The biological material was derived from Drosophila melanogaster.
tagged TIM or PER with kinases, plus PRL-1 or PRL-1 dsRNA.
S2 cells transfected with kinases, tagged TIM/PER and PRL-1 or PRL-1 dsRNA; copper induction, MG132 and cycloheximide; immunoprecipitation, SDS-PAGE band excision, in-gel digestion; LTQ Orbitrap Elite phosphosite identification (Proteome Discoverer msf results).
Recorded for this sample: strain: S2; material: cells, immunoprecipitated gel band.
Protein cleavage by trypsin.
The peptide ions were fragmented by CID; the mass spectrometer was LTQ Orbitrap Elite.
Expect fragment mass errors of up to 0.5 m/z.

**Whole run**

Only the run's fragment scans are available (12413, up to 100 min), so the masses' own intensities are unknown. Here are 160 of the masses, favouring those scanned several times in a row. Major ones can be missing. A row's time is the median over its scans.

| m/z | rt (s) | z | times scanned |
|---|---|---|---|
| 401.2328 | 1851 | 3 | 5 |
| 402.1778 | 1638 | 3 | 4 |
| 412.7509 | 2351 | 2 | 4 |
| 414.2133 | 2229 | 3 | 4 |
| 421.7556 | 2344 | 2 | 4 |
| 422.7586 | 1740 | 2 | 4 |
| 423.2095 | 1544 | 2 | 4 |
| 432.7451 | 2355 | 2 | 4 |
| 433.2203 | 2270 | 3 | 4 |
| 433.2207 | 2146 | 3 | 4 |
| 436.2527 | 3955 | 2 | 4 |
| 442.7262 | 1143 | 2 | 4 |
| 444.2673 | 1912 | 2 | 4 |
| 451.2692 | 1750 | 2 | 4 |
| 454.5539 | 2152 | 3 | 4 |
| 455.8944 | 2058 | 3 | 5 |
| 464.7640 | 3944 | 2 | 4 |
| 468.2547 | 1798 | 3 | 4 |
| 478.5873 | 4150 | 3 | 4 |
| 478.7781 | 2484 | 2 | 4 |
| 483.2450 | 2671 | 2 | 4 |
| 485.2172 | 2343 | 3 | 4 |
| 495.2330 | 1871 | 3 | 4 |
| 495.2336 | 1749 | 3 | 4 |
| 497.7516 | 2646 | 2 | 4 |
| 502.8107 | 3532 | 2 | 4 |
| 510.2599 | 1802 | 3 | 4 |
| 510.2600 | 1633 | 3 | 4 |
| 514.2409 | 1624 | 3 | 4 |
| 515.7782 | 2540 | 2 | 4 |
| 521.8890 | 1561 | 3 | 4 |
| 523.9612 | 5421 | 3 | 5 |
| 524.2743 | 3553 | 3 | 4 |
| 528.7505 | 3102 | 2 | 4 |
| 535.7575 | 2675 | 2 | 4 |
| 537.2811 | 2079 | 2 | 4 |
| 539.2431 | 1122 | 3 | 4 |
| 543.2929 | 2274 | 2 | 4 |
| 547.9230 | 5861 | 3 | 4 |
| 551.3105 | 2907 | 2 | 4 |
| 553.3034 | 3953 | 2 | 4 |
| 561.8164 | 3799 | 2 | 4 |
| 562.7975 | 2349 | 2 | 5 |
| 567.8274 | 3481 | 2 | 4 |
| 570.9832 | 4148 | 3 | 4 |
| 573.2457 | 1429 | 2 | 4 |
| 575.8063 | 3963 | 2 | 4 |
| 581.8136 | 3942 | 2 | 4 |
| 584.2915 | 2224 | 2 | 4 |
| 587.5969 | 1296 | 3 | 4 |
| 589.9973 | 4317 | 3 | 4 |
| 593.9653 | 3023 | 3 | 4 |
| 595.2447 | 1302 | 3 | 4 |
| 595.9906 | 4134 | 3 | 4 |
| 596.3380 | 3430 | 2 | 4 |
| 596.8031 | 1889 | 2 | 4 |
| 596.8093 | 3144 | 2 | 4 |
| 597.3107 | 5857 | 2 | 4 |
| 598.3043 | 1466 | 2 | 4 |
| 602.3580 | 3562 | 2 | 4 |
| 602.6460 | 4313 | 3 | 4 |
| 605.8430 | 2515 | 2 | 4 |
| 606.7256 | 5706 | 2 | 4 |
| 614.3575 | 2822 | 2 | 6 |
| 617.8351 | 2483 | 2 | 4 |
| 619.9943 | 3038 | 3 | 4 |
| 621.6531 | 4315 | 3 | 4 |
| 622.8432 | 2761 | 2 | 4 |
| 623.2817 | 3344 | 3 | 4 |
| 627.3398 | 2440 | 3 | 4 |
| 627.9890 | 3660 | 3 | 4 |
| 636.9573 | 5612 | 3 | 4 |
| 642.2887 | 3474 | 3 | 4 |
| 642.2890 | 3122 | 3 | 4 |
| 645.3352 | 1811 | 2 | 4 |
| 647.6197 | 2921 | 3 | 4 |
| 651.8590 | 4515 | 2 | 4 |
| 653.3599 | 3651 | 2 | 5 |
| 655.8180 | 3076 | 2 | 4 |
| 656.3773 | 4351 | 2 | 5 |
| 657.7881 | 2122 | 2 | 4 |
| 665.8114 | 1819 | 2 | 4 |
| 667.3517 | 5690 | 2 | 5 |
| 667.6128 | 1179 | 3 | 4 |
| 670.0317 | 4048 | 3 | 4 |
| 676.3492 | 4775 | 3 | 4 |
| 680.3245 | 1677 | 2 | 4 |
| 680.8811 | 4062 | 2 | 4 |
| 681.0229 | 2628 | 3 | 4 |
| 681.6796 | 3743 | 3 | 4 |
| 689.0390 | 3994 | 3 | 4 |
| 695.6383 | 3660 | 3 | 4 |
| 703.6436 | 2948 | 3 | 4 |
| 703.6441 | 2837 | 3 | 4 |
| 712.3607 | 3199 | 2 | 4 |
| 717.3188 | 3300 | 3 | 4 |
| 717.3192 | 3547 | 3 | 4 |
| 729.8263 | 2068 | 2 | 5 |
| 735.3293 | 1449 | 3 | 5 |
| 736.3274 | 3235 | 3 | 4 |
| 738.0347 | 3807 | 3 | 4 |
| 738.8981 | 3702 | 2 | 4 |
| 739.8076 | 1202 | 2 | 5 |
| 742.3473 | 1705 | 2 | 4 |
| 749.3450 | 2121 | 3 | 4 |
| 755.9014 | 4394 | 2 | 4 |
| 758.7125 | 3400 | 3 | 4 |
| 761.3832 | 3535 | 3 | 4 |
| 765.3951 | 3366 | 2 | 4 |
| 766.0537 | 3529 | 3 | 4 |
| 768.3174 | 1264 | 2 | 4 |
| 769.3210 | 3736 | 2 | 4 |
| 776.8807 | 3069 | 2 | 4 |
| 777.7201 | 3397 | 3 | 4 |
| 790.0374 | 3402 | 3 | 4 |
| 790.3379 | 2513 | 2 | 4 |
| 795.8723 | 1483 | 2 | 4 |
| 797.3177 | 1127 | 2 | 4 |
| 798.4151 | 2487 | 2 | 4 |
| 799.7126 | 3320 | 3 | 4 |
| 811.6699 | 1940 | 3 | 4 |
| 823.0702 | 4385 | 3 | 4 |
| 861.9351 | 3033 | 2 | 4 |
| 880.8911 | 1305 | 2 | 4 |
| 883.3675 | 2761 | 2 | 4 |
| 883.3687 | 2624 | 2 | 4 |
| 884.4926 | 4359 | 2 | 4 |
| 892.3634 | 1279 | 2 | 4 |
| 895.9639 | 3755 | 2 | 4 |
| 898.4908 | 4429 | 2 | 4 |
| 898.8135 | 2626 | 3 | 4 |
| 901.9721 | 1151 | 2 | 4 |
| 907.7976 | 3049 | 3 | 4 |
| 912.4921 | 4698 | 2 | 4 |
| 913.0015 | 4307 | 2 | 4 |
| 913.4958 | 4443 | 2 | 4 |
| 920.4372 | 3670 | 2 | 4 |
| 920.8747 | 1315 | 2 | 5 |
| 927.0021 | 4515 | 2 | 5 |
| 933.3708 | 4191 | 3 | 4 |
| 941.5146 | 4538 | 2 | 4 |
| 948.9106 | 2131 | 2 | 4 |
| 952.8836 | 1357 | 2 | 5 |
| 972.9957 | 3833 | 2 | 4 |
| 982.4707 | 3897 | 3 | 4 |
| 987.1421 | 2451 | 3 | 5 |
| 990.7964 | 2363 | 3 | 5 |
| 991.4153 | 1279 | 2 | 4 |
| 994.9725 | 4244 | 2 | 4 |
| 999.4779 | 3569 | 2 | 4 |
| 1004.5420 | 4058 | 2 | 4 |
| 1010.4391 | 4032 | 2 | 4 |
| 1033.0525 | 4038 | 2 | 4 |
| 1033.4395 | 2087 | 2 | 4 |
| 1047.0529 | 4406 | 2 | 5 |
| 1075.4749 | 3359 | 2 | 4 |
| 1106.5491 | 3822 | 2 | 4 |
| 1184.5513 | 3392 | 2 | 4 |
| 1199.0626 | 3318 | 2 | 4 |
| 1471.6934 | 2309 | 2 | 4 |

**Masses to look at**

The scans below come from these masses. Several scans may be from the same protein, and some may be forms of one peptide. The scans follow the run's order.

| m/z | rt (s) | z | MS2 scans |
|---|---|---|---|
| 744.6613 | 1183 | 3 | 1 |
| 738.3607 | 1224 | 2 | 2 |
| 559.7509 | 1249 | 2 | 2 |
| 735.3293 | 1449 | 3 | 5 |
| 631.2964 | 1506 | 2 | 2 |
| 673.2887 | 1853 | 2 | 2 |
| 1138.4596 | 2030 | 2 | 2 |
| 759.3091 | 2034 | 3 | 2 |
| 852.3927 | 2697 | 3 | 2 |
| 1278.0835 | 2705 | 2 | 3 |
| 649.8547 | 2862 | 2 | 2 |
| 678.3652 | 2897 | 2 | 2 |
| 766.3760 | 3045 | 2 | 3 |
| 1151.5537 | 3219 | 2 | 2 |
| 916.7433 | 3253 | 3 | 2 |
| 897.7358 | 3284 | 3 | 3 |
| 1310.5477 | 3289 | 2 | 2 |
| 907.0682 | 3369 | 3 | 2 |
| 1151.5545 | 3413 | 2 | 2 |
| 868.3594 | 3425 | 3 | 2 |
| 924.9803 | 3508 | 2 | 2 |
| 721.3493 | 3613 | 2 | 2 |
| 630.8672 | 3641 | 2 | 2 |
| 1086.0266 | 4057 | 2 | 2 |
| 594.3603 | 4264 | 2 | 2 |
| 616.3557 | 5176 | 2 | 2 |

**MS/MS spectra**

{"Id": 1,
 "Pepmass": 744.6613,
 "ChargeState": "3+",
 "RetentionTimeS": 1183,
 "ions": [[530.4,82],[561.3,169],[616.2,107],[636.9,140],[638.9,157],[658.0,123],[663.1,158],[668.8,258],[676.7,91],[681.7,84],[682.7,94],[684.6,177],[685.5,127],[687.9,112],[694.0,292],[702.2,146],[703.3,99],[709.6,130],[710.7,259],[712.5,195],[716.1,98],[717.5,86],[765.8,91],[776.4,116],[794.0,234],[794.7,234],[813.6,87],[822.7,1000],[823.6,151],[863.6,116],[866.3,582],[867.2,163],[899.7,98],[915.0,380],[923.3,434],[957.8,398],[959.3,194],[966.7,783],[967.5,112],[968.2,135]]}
Annotated peaks:
y19++: 822.7
y22++: 966.7
y20++: 866.3
y21++: 923.3
y18++: 794.0
y8: 712.5
y12++ or a6: 561.3
y14++: 658.0
b15++: 682.7
Best hit: [Formyl]-SNASNSGGGGTGHHDGVSHAAAAGK
Est. probability: 0.15
Lower-ranked matches: S[Formyl]NASNSGGGGTGHHDGVSHAAAAGK - 0.15
Same sequence; the site is what is uncertain.

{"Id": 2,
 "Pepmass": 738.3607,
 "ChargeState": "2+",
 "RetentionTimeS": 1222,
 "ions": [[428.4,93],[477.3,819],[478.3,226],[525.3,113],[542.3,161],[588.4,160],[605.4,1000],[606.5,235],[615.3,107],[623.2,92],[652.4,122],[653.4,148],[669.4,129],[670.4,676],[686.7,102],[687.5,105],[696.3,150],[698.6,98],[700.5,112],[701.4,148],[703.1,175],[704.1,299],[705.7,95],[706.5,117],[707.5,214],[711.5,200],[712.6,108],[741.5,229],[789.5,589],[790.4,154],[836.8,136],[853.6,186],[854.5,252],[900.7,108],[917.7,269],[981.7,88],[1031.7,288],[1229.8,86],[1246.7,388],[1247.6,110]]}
Annotated peaks:
y5: 605.4
y4: 477.3
b6-NH3: 670.4
y7: 789.5
y11: 1246.7
y9: 1031.7
y8: 917.7
b8-NH3: 854.5
y5 M+1: 606.5
b7-NH3: 741.5
y4 M+1: 478.3
b8-H2O: 853.6
b5-NH3: 542.3
y5-NH3: 588.4
y7 M+1: 790.4
y6-NH3: 701.4
b6-H2O: 669.4
y6-H2O: 700.5
y11 M+1: 1247.6
b6: 687.5
Best hit: QTSQNQALQSQSR
Est. probability: 0.99

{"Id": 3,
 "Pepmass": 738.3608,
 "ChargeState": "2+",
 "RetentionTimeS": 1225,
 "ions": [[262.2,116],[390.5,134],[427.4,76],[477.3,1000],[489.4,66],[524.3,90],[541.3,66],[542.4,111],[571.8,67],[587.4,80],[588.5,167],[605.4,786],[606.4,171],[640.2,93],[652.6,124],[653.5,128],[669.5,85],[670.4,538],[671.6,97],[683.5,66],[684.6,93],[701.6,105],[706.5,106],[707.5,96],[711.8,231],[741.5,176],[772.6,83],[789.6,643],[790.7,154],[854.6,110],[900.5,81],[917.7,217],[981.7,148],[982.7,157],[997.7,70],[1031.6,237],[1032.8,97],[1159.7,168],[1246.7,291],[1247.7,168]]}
The same precursor as scan 2 and at about the same time. The peaks in common include scan 2's y4, y5, y7, y8, y9 and y11.
Annotated peaks:
y4: 477.3
y5: 605.4
y7: 789.6
b6-NH3: 670.4
y11: 1246.7
y9: 1031.6
y8: 917.7
y5 M+1: 606.4
y10: 1159.7
y11 M+1: 1247.7
y7 M+1: 790.7
y3: 390.5
y2: 262.2
b5-NH3: 542.4
b8-NH3: 854.6
y9 M+1: 1032.8
b6-NH3 M+1: 671.6
y8-NH3: 900.5
y5-H2O: 587.4
b4-H2O: 427.4
b5-H2O: 541.3
Best hit: QTSQNQALQSQSR
Est. probability: 0.99

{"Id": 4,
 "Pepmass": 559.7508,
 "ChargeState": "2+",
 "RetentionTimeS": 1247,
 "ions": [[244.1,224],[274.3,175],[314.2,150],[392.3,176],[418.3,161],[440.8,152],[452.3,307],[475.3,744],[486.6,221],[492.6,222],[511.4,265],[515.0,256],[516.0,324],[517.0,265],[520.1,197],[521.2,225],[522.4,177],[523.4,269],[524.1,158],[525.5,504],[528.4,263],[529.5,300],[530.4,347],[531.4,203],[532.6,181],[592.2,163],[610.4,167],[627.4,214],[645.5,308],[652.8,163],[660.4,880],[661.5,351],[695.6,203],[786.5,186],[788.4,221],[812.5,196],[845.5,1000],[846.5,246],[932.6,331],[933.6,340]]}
Annotated peaks:
y8: 845.5
y6: 660.4
y4: 475.3
y6 M+1: 661.5
y9: 932.6
y8 M+1: 846.5
y7: 788.4
b6-NH3: 627.4
b8-NH3: 812.5
y3: 418.3
Best hit: WSGQNAGQDR
Est. probability: 0.99

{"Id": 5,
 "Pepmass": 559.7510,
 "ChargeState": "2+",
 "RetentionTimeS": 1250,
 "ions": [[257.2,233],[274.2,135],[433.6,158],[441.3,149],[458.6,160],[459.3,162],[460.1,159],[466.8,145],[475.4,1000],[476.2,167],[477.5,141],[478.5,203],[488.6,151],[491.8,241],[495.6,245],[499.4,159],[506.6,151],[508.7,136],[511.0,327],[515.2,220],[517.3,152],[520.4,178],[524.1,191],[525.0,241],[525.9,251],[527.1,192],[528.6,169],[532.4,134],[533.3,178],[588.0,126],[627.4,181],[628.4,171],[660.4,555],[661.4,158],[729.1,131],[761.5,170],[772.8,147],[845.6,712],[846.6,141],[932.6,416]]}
The same precursor as scan 4 and at about the same time. The peaks in common include that scan's y4, y6, y8 and y9.
Annotated peaks:
y4: 475.4
y8: 845.6
y6: 660.4
y9: 932.6
b6-NH3: 627.4
y4 M+1: 476.2
b4: 459.3
y6 M+1: 661.4
b4-H2O: 441.3
y9++: 466.8
y8 M+1: 846.6
b2: 274.2
Best hit: WSGQNAGQDR
Est. probability: 0.55

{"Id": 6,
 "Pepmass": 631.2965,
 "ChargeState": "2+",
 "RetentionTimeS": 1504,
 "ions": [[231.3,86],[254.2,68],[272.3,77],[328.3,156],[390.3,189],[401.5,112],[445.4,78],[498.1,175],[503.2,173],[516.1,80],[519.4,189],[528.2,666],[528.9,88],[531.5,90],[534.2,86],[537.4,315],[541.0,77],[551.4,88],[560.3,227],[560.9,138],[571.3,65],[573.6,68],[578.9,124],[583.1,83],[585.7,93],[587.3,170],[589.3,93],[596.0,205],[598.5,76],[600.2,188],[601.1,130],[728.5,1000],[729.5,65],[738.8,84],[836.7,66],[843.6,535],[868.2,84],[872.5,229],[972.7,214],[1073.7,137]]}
Annotated peaks:
y6: 728.5
y7: 843.6
y9++: 537.4
b8: 872.5
y8: 972.7
y3: 390.3
y9: 1073.7
y10-H2O++: 578.9
b5: 534.2
b3-H2O: 272.3
y6 M+1: 729.5
Best hit: STTEDPQINEK
Est. probability: 0.99

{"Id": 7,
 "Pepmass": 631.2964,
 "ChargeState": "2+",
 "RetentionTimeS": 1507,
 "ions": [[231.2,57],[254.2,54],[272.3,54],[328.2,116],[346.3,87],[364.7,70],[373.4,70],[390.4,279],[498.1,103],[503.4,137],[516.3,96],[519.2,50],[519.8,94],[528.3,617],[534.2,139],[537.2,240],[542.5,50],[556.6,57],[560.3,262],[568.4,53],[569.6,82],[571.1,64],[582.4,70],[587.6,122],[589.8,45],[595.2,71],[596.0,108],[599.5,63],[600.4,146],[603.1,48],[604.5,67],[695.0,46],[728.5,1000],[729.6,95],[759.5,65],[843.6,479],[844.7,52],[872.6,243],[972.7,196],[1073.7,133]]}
Same precursor as scan 6 and at about the same time. The peaks in common include that scan's b5, b8, y3, y6, y7, y8 and y9.
Annotated peaks:
y6: 728.5
y9-H2O++: 528.3
y7: 843.6
y3: 390.4
b8: 872.6
y8: 972.7
b5: 534.2
y4: 503.4
y9: 1073.7
b5-H2O: 516.3
y6 M+1: 729.6
y3-NH3: 373.4
y6++: 364.7
b7: 759.5
b3-H2O: 272.3
y7 M+1: 844.7
Best hit: STTEDPQINEK
Est. probability: 0.99

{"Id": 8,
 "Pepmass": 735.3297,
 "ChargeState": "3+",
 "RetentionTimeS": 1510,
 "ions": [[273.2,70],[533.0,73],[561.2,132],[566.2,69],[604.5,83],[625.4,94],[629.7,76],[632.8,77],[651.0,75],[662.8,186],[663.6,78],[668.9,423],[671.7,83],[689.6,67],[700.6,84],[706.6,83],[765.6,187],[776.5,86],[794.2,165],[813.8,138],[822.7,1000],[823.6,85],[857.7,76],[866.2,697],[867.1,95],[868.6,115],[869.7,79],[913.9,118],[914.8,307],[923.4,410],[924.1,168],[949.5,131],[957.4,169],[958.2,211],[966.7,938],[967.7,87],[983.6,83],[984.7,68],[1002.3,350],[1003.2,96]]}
Annotated peaks:
y19++: 822.7
y22++: 966.7
y20++: 866.2
b15++: 668.9
y21++: 923.4
y23++: 1002.3
y17++: 765.6
y18++: 794.2
b6 or y12++: 561.2
y21-H2O++: 913.9
y10: 868.6
y7: 625.4
y24+++: 706.6
y11: 983.6
y10 M+1: 869.7
y13++: 629.7
b3: 273.2
Best hit: SNASNSGGGGTGHHDGVSHAAAAGK
Est. probability: 0.90

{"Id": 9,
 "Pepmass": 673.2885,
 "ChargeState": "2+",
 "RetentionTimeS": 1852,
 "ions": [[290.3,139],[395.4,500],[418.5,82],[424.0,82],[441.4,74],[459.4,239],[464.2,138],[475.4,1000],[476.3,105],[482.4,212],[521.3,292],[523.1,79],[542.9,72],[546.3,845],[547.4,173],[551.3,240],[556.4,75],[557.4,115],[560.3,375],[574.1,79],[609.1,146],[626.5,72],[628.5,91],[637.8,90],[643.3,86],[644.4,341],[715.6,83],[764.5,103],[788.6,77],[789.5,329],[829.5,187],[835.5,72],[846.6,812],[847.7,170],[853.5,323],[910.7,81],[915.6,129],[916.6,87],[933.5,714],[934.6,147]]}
Annotated peaks:
y4: 475.4
y5: 546.3
y8: 846.6
y9: 933.5
y7++ or b3-H2O: 395.4
y10++: 560.3
y6-NH3: 644.4
y7: 789.5
b8-H2O: 853.5
b4-H2O: 482.4
y8-NH3: 829.5
y5 M+1: 547.4
y8 M+1: 847.7
y9 M+1: 934.6
y11++: 609.1
y2: 290.3
b5: 557.4
y4 M+1: 476.3
y8++: 424.0
Best hit: EPWSGQN[Deamidated]AGQDR
Est. probability: 0.75
Lower-ranked matches: EPWSGQ[Deamidated]NAGQDR - 0.15
Same sequence; the site is what is uncertain.

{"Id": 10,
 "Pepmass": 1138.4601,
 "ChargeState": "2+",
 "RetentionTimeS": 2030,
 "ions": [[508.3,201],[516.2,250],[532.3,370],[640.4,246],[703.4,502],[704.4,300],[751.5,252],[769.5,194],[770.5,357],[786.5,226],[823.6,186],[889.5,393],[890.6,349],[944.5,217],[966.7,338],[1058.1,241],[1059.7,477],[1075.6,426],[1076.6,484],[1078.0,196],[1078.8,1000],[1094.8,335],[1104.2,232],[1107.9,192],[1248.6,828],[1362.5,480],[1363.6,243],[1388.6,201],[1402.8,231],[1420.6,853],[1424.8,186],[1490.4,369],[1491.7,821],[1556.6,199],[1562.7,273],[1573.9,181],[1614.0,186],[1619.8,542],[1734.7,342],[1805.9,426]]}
Annotated peaks:
y7: 703.4
y13: 1362.5
y10: 1075.6
y9: 889.5
y5: 532.3
y15: 1490.4
y7 M+1: 704.4
b7-H2O: 640.4
y13 M+1: 1363.6
b9: 786.5
y20-H2O++: 944.5
b17-NH3: 1556.6
b9-NH3: 769.5
b17: 1573.9
Best hit: AANNTADGAAGDGDWADGNGNADR
Est. probability: 0.90

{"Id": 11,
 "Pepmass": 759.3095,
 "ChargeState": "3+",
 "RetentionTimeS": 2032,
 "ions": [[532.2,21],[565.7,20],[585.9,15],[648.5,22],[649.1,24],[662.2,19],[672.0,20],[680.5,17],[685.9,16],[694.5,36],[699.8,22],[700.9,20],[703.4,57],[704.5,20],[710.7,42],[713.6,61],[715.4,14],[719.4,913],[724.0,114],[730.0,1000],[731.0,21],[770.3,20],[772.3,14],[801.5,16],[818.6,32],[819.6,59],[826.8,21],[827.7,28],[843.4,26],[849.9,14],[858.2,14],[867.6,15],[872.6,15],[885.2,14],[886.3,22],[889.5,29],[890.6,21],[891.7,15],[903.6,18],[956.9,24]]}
The same neutral mass as scan 10, in a different charge state and at about the same time. The peaks in common include scan 10's y5, y7 and y9.
Annotated peaks:
b16++: 730.0
y7: 703.4
y14++: 710.7
b15++: 694.5
y8: 818.6
y9: 889.5
y5: 532.2
y9 M+1: 890.6
y7 M+1: 704.5
Best hit: AANNTADGAAGDGDWADGNGNADR
Est. probability: 0.90

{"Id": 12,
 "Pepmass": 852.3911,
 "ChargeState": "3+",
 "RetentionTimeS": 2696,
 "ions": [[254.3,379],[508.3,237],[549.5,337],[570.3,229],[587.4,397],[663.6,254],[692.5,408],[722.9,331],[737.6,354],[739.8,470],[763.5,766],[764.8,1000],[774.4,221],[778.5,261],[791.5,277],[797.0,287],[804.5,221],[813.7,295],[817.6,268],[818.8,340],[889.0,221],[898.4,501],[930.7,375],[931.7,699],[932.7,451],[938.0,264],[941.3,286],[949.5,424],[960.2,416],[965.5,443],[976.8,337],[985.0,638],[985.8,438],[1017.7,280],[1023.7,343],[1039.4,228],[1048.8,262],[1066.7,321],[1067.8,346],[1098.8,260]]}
Annotated peaks:
y6: 764.8
y19++: 985.0
y8: 965.5
y18++: 949.5
b6: 587.4
b10: 930.7
y4: 549.5
y9: 1066.7
y15++: 813.7
b11: 1017.7
b20-H2O++: 938.0
y5: 663.6
b6-NH3: 570.3
y15-H2O++: 804.5
Best hit: SSANNLASGQSSASNLTNSTNSTWR
Est. probability: 0.90

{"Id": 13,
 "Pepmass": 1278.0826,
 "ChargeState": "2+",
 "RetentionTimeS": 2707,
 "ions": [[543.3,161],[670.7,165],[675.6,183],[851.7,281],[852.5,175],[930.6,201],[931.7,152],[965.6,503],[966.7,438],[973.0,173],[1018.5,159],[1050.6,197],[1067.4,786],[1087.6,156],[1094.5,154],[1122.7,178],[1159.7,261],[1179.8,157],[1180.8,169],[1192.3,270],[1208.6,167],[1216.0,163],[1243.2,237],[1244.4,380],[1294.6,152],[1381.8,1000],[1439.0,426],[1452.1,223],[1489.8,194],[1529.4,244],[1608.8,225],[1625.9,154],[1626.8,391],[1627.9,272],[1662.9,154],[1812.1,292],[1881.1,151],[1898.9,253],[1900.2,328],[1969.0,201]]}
Annotated peaks:
y8: 965.6
y7: 851.7
y15-NH3: 1608.8
b10: 930.6
y19: 1969.0
b16: 1489.8
y7 M+1: 852.5
y10: 1179.8
b12-NH3: 1087.6
y15: 1625.9
b10 M+1: 931.7
y18-NH3: 1881.1
Best hit: SSANNLASGQSSASNLTNSTNSTWR
Est. probability: 0.90

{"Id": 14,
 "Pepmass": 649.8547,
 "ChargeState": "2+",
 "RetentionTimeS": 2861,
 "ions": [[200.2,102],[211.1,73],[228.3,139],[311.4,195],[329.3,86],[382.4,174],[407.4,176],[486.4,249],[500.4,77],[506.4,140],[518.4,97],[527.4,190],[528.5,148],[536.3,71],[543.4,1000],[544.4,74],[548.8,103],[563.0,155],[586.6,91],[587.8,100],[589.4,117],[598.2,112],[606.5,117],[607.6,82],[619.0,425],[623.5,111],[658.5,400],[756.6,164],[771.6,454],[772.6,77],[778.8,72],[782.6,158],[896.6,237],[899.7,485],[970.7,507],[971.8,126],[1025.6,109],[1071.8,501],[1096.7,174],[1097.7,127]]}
Annotated peaks:
y5: 543.4
y9: 970.7
y10: 1071.8
y8: 899.7
y7: 771.6
y6: 658.5
y4: 486.4
b3-H2O: 311.4
y10-H2O++: 527.4
b4-H2O: 382.4
a11: 1096.7
b7: 756.6
b5: 528.5
b2: 228.3
y9 M+1: 971.8
b6-H2O: 623.5
a2: 200.2
b3: 329.3
a5: 500.4
y7 M+1: 772.6
y5 M+1: 544.4
b2-NH3: 211.1
y10++: 536.3
Best hit: NLTAQIDGPTLR
Est. probability: 0.99

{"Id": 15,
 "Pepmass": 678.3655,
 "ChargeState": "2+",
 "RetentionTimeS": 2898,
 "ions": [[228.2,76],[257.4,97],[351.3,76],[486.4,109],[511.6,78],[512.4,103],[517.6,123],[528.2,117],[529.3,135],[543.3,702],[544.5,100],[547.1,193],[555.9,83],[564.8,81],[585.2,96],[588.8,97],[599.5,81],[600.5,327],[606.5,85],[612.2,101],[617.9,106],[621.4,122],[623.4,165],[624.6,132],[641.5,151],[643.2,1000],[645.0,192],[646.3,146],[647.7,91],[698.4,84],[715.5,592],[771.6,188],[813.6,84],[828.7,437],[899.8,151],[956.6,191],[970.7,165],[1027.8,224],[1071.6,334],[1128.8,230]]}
Relative to scan 14, the neutral mass is about 57.02 Da heavier. Recurring here: scan 14's b2, b5, y4 and y5. Shifted by that mass: that scan's b7 to 813.6, y6 to 715.5, y7 to 828.7, y8 to 956.6, y9 to 1027.8.
Annotated peaks:
y5: 543.3
y6: 715.5
y7: 828.7
y10: 1128.8
y9: 1027.8
y8: 956.6
b6-H2O: 623.4
b6: 641.5
y11++: 621.4
b5: 528.2
y4: 486.4
y5 M+1: 544.5
b7: 813.6
y6-NH3: 698.4
b5-NH3: 511.6
b2: 228.2
Best hit: NLTAQID[Carbamidomethyl]GPTLR
Est. probability: 0.70

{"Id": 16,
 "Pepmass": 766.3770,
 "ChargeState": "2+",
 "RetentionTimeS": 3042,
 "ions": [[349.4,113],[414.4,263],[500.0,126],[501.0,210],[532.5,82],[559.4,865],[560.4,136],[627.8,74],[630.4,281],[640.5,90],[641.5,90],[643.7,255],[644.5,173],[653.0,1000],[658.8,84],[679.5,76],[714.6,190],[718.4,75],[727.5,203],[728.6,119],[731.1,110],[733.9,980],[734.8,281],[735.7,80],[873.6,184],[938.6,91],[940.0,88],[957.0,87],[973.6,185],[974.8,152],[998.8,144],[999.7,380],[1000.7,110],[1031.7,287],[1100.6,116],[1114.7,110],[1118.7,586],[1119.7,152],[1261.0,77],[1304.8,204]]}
Annotated peaks:
y12++: 653.0
y5: 559.4
y11: 1118.7
y10: 1031.7
y6: 630.4
b3: 414.4
y12: 1304.8
y7-NH3: 727.5
b9: 973.6
y8: 873.6
y11 M+1: 1119.7
y5 M+1: 560.4
y7-NH3 M+1: 728.6
y11-H2O: 1100.6
y3: 349.4
b6-H2O: 641.5
Best hit: NLWSGTENAPLSSR
Est. probability: 0.99

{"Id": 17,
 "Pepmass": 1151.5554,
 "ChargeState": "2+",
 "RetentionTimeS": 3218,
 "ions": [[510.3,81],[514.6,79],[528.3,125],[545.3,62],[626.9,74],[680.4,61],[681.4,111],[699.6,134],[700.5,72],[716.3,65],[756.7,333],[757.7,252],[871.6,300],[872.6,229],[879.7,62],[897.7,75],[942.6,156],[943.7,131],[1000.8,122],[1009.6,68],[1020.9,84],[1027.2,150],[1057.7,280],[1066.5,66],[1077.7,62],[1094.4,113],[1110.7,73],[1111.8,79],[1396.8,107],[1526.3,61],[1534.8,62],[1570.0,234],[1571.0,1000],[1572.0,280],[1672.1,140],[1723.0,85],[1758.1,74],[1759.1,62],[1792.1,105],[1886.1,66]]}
Annotated peaks:
y6: 756.7
y7: 871.6
y15: 1570.0
y8: 942.6
y5: 699.6
b6-NH3: 528.3
y17: 1758.1
y12-H2O++: 626.9
y5 M+1: 700.5
b20-NH3: 1886.1
b8-NH3: 716.3
y17 M+1: 1759.1
y17++: 879.7
b6: 545.3
Best hit: SANSNASTPTTITGGAN[Deamidated]GWLQPR
Est. probability: 0.60
Lower-ranked matches: SANSNASTPTTITGGANGWLQ[Deamidated]PR - 0.20
Same sequence; the site is what is uncertain.

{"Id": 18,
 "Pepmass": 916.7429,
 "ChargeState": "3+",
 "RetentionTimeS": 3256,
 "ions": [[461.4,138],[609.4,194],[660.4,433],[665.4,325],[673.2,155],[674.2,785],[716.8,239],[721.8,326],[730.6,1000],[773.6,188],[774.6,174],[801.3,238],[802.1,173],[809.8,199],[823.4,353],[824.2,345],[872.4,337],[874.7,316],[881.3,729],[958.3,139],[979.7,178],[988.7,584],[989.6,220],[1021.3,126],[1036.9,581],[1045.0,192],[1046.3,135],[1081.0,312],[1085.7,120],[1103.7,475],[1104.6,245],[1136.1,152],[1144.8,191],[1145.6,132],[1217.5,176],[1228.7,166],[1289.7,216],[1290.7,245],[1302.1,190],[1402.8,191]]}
Annotated peaks:
b13++: 730.6
b12++: 674.2
b15++: 881.3
y9: 988.7
y10: 1103.7
y6: 660.4
b14++: 823.4
y8: 874.7
y10 M+1: 1104.6
y11: 1289.7
b11++: 609.4
b18++: 1045.0
y12: 1402.8
b20++: 1144.8
y7: 773.6
b17-H2O++: 979.7
b11: 1217.5
y4: 461.4
y17++: 1046.3
y10-H2O: 1085.7
Best hit: GGNANEDH[Carbamidomethyl]HEVELWDNTIAQNAEK
Est. probability: 0.10
Lower-ranked matches: GGNANEDHH[Carbamidomethyl]EVELWDNTIAQNAEK - 0.10; GGNANEDHHE[Carbamidomethyl]VELWDNTIAQNAEK - 0.05
Same sequence; the site is what is uncertain.

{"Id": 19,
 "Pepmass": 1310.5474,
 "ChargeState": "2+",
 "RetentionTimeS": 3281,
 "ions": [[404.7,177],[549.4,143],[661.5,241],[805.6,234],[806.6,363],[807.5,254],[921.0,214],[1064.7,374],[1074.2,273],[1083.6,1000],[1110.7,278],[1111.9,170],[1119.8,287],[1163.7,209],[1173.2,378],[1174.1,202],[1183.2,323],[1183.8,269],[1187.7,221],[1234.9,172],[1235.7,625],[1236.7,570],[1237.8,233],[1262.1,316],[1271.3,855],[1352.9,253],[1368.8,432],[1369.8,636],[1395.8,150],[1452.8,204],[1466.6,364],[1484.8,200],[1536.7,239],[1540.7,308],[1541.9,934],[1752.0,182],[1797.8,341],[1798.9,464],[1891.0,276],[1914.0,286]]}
Annotated peaks:
y15 M+1: 1798.9
y11: 1368.8
y15: 1797.8
y13: 1540.7
y18-H2O++: 1074.2
b7-H2O: 805.6
Best hit: QQQAHDDAWGDWNNEEYEGSLK
Est. probability: 0.60

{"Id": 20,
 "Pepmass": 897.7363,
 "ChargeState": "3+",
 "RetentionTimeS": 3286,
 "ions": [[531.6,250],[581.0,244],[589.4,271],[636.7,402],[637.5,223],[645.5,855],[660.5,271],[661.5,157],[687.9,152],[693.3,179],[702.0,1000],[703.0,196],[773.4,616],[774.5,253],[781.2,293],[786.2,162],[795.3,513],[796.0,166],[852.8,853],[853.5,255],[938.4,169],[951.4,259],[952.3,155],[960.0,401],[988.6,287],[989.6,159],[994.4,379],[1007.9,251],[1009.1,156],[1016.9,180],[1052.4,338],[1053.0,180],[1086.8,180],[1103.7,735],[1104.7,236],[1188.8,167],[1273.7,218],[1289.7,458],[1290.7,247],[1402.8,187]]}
Annotated peaks:
y12++ or b13++: 702.0
b12++: 645.5
b15++: 852.8
y10: 1103.7
y7: 773.4
b14++ or b8: 795.3
y11: 1289.7
b17++: 960.0
b19++: 1052.4
y9: 988.6
y6: 660.5
y5: 589.4
y7 M+1: 774.5
b10++: 531.6
y11 M+1: 1290.7
b11++: 581.0
y10 M+1: 1104.7
y12 or b13: 1402.8
b18++: 1016.9
y9 M+1: 989.6
Best hit: GGNANEDHHEVELWDNTIAQNAEK
Est. probability: 0.90

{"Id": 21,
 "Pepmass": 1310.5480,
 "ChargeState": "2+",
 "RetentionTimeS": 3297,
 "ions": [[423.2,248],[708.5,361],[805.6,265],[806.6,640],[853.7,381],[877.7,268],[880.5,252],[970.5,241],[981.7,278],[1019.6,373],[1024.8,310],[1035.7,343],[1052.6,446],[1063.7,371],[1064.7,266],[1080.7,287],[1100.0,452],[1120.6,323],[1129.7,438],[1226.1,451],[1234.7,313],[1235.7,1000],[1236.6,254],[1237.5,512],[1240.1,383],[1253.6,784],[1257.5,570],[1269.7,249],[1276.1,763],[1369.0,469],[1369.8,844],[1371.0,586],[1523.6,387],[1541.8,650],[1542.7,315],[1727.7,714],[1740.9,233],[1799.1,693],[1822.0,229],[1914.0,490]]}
Annotated peaks:
b21++ or y21-H2O++: 1237.5
b6: 708.5
b9: 1080.7
Best hit: QQQAHDDAWGDWNNEEYEGSLK
Est. probability: 0.60

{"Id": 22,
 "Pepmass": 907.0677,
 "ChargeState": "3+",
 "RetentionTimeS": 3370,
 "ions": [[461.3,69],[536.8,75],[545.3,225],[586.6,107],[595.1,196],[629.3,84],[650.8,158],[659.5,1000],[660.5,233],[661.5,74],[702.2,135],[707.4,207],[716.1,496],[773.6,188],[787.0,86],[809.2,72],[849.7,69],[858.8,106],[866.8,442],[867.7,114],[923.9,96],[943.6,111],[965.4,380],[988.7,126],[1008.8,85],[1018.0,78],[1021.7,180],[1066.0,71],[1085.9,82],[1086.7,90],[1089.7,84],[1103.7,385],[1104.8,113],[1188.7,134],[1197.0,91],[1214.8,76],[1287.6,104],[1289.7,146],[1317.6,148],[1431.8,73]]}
Annotated peaks: -
Best hit: unassigned

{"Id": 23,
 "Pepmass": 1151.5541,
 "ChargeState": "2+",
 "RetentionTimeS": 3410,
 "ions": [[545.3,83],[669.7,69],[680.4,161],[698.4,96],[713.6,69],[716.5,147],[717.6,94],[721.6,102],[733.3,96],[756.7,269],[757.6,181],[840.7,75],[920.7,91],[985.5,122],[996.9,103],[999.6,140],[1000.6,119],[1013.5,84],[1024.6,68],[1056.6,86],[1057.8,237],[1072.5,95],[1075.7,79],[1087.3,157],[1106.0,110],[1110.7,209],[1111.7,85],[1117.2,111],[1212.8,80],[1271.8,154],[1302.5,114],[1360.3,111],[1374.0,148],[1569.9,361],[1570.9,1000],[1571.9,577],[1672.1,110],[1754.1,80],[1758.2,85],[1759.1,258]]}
Annotated peaks:
y15: 1569.9
y6: 756.7
b8-NH3: 716.5
y9: 999.6
b8: 733.3
y21++: 1072.5
y10: 1056.6
b6: 545.3
Best hit: SANSNASTPTTITGGAN[Deamidated]GWLQPR
Est. probability: 0.65
Lower-ranked matches: SANSNASTPTTITGGANGWLQ[Deamidated]PR - 0.05
Same sequence; the site is what is uncertain.

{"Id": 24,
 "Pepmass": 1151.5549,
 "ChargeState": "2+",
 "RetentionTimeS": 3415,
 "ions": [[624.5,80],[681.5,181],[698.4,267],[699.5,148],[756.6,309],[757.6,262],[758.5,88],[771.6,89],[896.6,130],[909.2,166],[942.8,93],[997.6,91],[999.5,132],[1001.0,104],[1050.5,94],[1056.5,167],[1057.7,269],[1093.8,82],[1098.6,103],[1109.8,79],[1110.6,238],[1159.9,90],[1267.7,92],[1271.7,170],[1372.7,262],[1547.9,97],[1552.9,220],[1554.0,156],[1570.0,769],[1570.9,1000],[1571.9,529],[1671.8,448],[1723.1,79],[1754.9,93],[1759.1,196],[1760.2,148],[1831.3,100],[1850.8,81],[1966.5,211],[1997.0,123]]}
Annotated peaks:
y15: 1570.0
y6: 756.6
y15-NH3: 1552.9
y5-H2O: 681.5
y10: 1056.5
y15-NH3 M+1: 1554.0
y9: 999.5
y8: 942.8
Best hit: SANSNASTPTTITGGAN[Deamidated]GWLQPR
Est. probability: 0.70

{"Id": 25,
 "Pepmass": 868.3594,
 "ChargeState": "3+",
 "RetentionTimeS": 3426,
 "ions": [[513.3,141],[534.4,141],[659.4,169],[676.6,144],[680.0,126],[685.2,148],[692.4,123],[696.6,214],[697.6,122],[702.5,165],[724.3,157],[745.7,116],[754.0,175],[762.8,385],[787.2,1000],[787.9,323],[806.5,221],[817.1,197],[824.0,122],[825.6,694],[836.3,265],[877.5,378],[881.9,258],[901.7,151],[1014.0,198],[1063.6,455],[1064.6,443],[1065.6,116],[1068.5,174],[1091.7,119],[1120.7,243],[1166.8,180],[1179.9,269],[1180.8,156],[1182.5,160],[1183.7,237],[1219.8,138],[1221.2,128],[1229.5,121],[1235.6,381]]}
Annotated peaks:
y7: 825.6
b9: 1063.6
b11: 1235.6
b8: 877.5
b7: 806.5
y6: 696.6
y9: 1068.5
b12-H2O++: 702.5
y20++ or y10: 1182.5
y11++: 685.2
y6 M+1: 697.6
b18-H2O++: 1091.7
Best hit: [Gln->pyro-Glu]-QQQAHDDAWGDWNNEEYEGSLK
Est. probability: 0.90

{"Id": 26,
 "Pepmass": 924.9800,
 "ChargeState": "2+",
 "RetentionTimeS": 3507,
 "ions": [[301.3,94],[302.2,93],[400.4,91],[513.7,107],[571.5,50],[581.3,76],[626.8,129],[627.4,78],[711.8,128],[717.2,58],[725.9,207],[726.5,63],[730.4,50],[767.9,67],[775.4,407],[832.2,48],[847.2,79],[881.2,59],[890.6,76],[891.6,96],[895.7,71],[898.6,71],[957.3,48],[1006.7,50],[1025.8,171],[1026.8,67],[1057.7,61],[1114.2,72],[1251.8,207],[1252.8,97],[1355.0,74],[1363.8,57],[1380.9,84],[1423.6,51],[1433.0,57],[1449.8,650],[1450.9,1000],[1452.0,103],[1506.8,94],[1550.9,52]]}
Annotated peaks:
y13: 1449.8
y14++: 775.4
y11: 1251.8
y9: 1025.8
y11++: 626.8
y9++: 513.7
y11 M+1: 1252.8
b3: 301.3
b4: 400.4
b6-NH3: 581.3
y9 M+1: 1026.8
y13-NH3: 1433.0
b13: 1363.8
Best hit: NSVVPTPEPEIEAEIPK
Est. probability: 0.90

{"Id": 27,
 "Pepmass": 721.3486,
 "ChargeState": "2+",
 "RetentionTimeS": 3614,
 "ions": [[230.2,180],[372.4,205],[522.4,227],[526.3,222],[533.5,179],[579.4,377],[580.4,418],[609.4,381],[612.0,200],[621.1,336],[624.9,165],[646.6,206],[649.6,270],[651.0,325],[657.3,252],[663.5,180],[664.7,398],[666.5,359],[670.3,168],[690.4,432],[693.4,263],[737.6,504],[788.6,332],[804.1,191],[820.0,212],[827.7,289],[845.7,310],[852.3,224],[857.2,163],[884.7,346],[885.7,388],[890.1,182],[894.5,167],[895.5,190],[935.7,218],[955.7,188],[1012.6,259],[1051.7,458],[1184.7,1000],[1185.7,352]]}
Annotated peaks: -
Best hit: unidentified

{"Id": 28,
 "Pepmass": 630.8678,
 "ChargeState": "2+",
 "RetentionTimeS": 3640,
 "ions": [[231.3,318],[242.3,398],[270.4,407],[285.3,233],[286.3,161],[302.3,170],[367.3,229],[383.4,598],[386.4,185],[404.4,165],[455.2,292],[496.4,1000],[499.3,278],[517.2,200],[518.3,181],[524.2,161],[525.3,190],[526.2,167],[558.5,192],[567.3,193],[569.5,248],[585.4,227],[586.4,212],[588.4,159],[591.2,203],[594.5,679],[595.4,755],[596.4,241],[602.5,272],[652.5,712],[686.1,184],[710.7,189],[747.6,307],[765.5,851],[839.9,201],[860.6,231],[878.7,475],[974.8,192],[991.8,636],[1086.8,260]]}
Annotated peaks:
b4 or y8++: 496.4
y6: 765.5
y5: 652.5
y8: 991.8
b3: 383.4
y7: 878.7
b2: 270.4
a2: 242.3
b9: 1086.8
y2-H2O: 285.3
y7-H2O: 860.6
y8-NH3: 974.8
b6: 710.7
y3-H2O: 386.4
y3: 404.4
Best hit: [Carbamidomethyl]-VLLLLTM[Oxidation]TQR
Est. probability: 0.70

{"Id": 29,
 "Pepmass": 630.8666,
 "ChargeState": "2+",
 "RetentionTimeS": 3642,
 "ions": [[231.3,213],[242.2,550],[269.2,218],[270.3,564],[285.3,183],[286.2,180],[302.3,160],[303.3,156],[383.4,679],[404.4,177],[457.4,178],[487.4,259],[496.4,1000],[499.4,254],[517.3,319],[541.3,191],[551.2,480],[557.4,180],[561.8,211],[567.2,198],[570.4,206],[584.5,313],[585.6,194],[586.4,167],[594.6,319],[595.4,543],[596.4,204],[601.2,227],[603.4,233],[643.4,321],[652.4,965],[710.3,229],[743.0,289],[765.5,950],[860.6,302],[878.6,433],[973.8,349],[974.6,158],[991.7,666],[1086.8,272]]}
Annotated peaks:
b4 or y8++: 496.4
y5: 652.4
y6: 765.5
b3: 383.4
y8: 991.7
b2: 270.3
a2: 242.2
y4: 551.2
y7: 878.6
b9: 1086.8
y8-H2O++: 487.4
y2-H2O: 285.3
y3: 404.4
y2: 303.3
Best hit: [Carbamidomethyl]-VLLLLTM[Oxidation]TQR
Est. probability: 0.70

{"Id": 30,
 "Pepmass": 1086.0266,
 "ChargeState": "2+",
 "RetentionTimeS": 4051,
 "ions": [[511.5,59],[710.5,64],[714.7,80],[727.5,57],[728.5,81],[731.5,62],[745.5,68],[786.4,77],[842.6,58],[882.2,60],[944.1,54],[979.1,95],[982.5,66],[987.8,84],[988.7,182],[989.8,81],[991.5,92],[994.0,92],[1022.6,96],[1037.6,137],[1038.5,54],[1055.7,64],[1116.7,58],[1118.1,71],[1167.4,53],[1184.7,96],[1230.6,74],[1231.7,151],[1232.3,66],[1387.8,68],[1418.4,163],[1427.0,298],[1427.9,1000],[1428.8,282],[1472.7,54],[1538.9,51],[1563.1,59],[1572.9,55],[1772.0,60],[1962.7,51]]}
Annotated peaks:
y13: 1427.0
b10-H2O: 1037.6
b11: 1184.7
y9: 987.8
b7-NH3: 728.5
y6: 714.7
b7: 745.5
b10: 1055.7
b8: 842.6
y10: 1116.7
b7-H2O: 727.5
b10-H2O M+1: 1038.5
Best hit: TNASDQQPVNESDALAEILR
Est. probability: 0.90

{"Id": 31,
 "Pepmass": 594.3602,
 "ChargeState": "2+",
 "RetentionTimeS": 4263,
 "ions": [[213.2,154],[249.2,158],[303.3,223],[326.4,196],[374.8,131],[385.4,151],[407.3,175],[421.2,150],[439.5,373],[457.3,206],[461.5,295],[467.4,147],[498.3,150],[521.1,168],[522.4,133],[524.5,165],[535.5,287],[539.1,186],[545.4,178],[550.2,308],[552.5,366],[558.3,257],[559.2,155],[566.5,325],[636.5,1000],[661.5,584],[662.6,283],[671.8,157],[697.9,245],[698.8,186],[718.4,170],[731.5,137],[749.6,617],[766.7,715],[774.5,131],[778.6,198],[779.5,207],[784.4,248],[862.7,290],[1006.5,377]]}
Annotated peaks:
y5: 636.5
y6: 749.6
b4: 439.5
b5: 552.5
y7: 862.7
y4: 535.5
y2: 303.3
b3: 326.4
a5: 524.5
b2: 213.2
y6-H2O: 731.5
Best hit: VLLLLTMTQR
Est. probability: 0.99

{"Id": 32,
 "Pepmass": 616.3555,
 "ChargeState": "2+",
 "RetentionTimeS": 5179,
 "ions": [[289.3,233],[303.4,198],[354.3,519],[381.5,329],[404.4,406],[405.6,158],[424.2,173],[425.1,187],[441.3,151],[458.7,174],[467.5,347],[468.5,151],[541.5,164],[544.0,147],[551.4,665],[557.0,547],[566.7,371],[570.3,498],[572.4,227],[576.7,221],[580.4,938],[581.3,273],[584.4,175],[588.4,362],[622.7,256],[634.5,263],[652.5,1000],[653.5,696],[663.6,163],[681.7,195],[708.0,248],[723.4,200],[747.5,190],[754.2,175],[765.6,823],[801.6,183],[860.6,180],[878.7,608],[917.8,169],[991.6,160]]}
Annotated peaks:
y5: 652.5
b5: 580.4
y6: 765.6
y4: 551.4
y7: 878.7
b3: 354.3
y3: 404.4
b4: 467.5
b5 M+1: 581.3
y5-H2O: 634.5
y2: 303.4
b6: 681.7
y6-H2O: 747.5
y7-H2O: 860.6
b6-H2O: 663.6
y8: 991.6
Best hit: [Formyl]-VLLLLTM[Oxidation]TQR
Est. probability: 0.85

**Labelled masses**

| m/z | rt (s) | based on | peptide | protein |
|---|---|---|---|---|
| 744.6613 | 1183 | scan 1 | [Formyl]-SNASNSGGGGTGHHDGVSHAAAAGK (only a guess) | lig, if the peptide is right |
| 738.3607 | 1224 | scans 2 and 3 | QTSQNQALQSQSR | gw |
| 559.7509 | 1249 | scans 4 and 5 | WSGQNAGQDR | lig |
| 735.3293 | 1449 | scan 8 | SNASNSGGGGTGHHDGVSHAAAAGK | lig |
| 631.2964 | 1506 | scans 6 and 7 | STTEDPQINEK | lig |
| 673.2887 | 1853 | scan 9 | EPWSGQN[Deamidated]AGQDR (site uncertain) | lig |
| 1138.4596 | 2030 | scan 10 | AANNTADGAAGDGDWADGNGNADR | lig |
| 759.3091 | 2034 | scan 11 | AANNTADGAAGDGDWADGNGNADR | lig |
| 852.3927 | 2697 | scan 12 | SSANNLASGQSSASNLTNSTNSTWR | gw |
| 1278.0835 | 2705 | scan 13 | SSANNLASGQSSASNLTNSTNSTWR | gw |
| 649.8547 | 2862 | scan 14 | NLTAQIDGPTLR | gw |
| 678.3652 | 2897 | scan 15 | NLTAQID[Carbamidomethyl]GPTLR (uncertain) | gw, if the peptide is right |
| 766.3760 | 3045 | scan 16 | NLWSGTENAPLSSR | Uncharacterized protein, isoform C (Q9VPQ4) |
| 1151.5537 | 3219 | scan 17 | SANSNASTPTTITGGAN[Deamidated]GWLQPR (uncertain) | gw, if the peptide is right |
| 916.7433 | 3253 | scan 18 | GGNANEDH[Carbamidomethyl]HEVELWDNTIAQNAEK (only a guess) | lig, if the peptide is right |
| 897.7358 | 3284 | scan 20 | GGNANEDHHEVELWDNTIAQNAEK | lig |
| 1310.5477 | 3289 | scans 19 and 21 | QQQAHDDAWGDWNNEEYEGSLK (uncertain) | lig, if the peptide is right |
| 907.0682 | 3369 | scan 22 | no label | - |
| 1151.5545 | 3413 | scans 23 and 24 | SANSNASTPTTITGGAN[Deamidated]GWLQPR (uncertain) | gw, if the peptide is right |
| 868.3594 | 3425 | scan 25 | [Gln->pyro-Glu]-QQQAHDDAWGDWNNEEYEGSLK | lig |
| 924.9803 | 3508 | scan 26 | NSVVPTPEPEIEAEIPK | Uncharacterized protein, isoform C (Q9VPQ4) |
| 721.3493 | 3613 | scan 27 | no label | - |
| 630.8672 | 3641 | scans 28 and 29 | [Carbamidomethyl]-VLLLLTM[Oxidation]TQR (uncertain) | lig, if the peptide is right |
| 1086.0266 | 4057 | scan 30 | TNASDQQPVNESDALAEILR | Uncharacterized protein, isoform C (Q9VPQ4) |
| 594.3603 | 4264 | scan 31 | VLLLLTMTQR | lig |
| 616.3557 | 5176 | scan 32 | [Formyl]-VLLLLTM[Oxidation]TQR | lig |

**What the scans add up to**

- Scans 2, 3, 12, 13 and 14: 3 peptides of Protein Gawky (gw, Q8SY33). These scans cover residues 1123-1134 and 1327-1364 of its 1384 residues. Scans 15, 17, 23 and 24 may belong here too.
- Scans 4, 6, 7, 8, 9, 10, 11, 20, 25, 31 and 32: 8 peptides of Protein lingerer (lig, Q86S05). These scans cover residues 22-46, 78-98, 141-164, 204-215 and 281-326 of its 1375 residues. Scans 1, 5, 18, 19, 21, 28 and 29 may belong here too.
- Scans 16, 26 and 30: 3 peptides of Uncharacterized protein, isoform C (Dmel\CG4297, Q9VPQ4). These scans cover residues 432-445, 761-780 and 1115-1131 of its 1472 residues.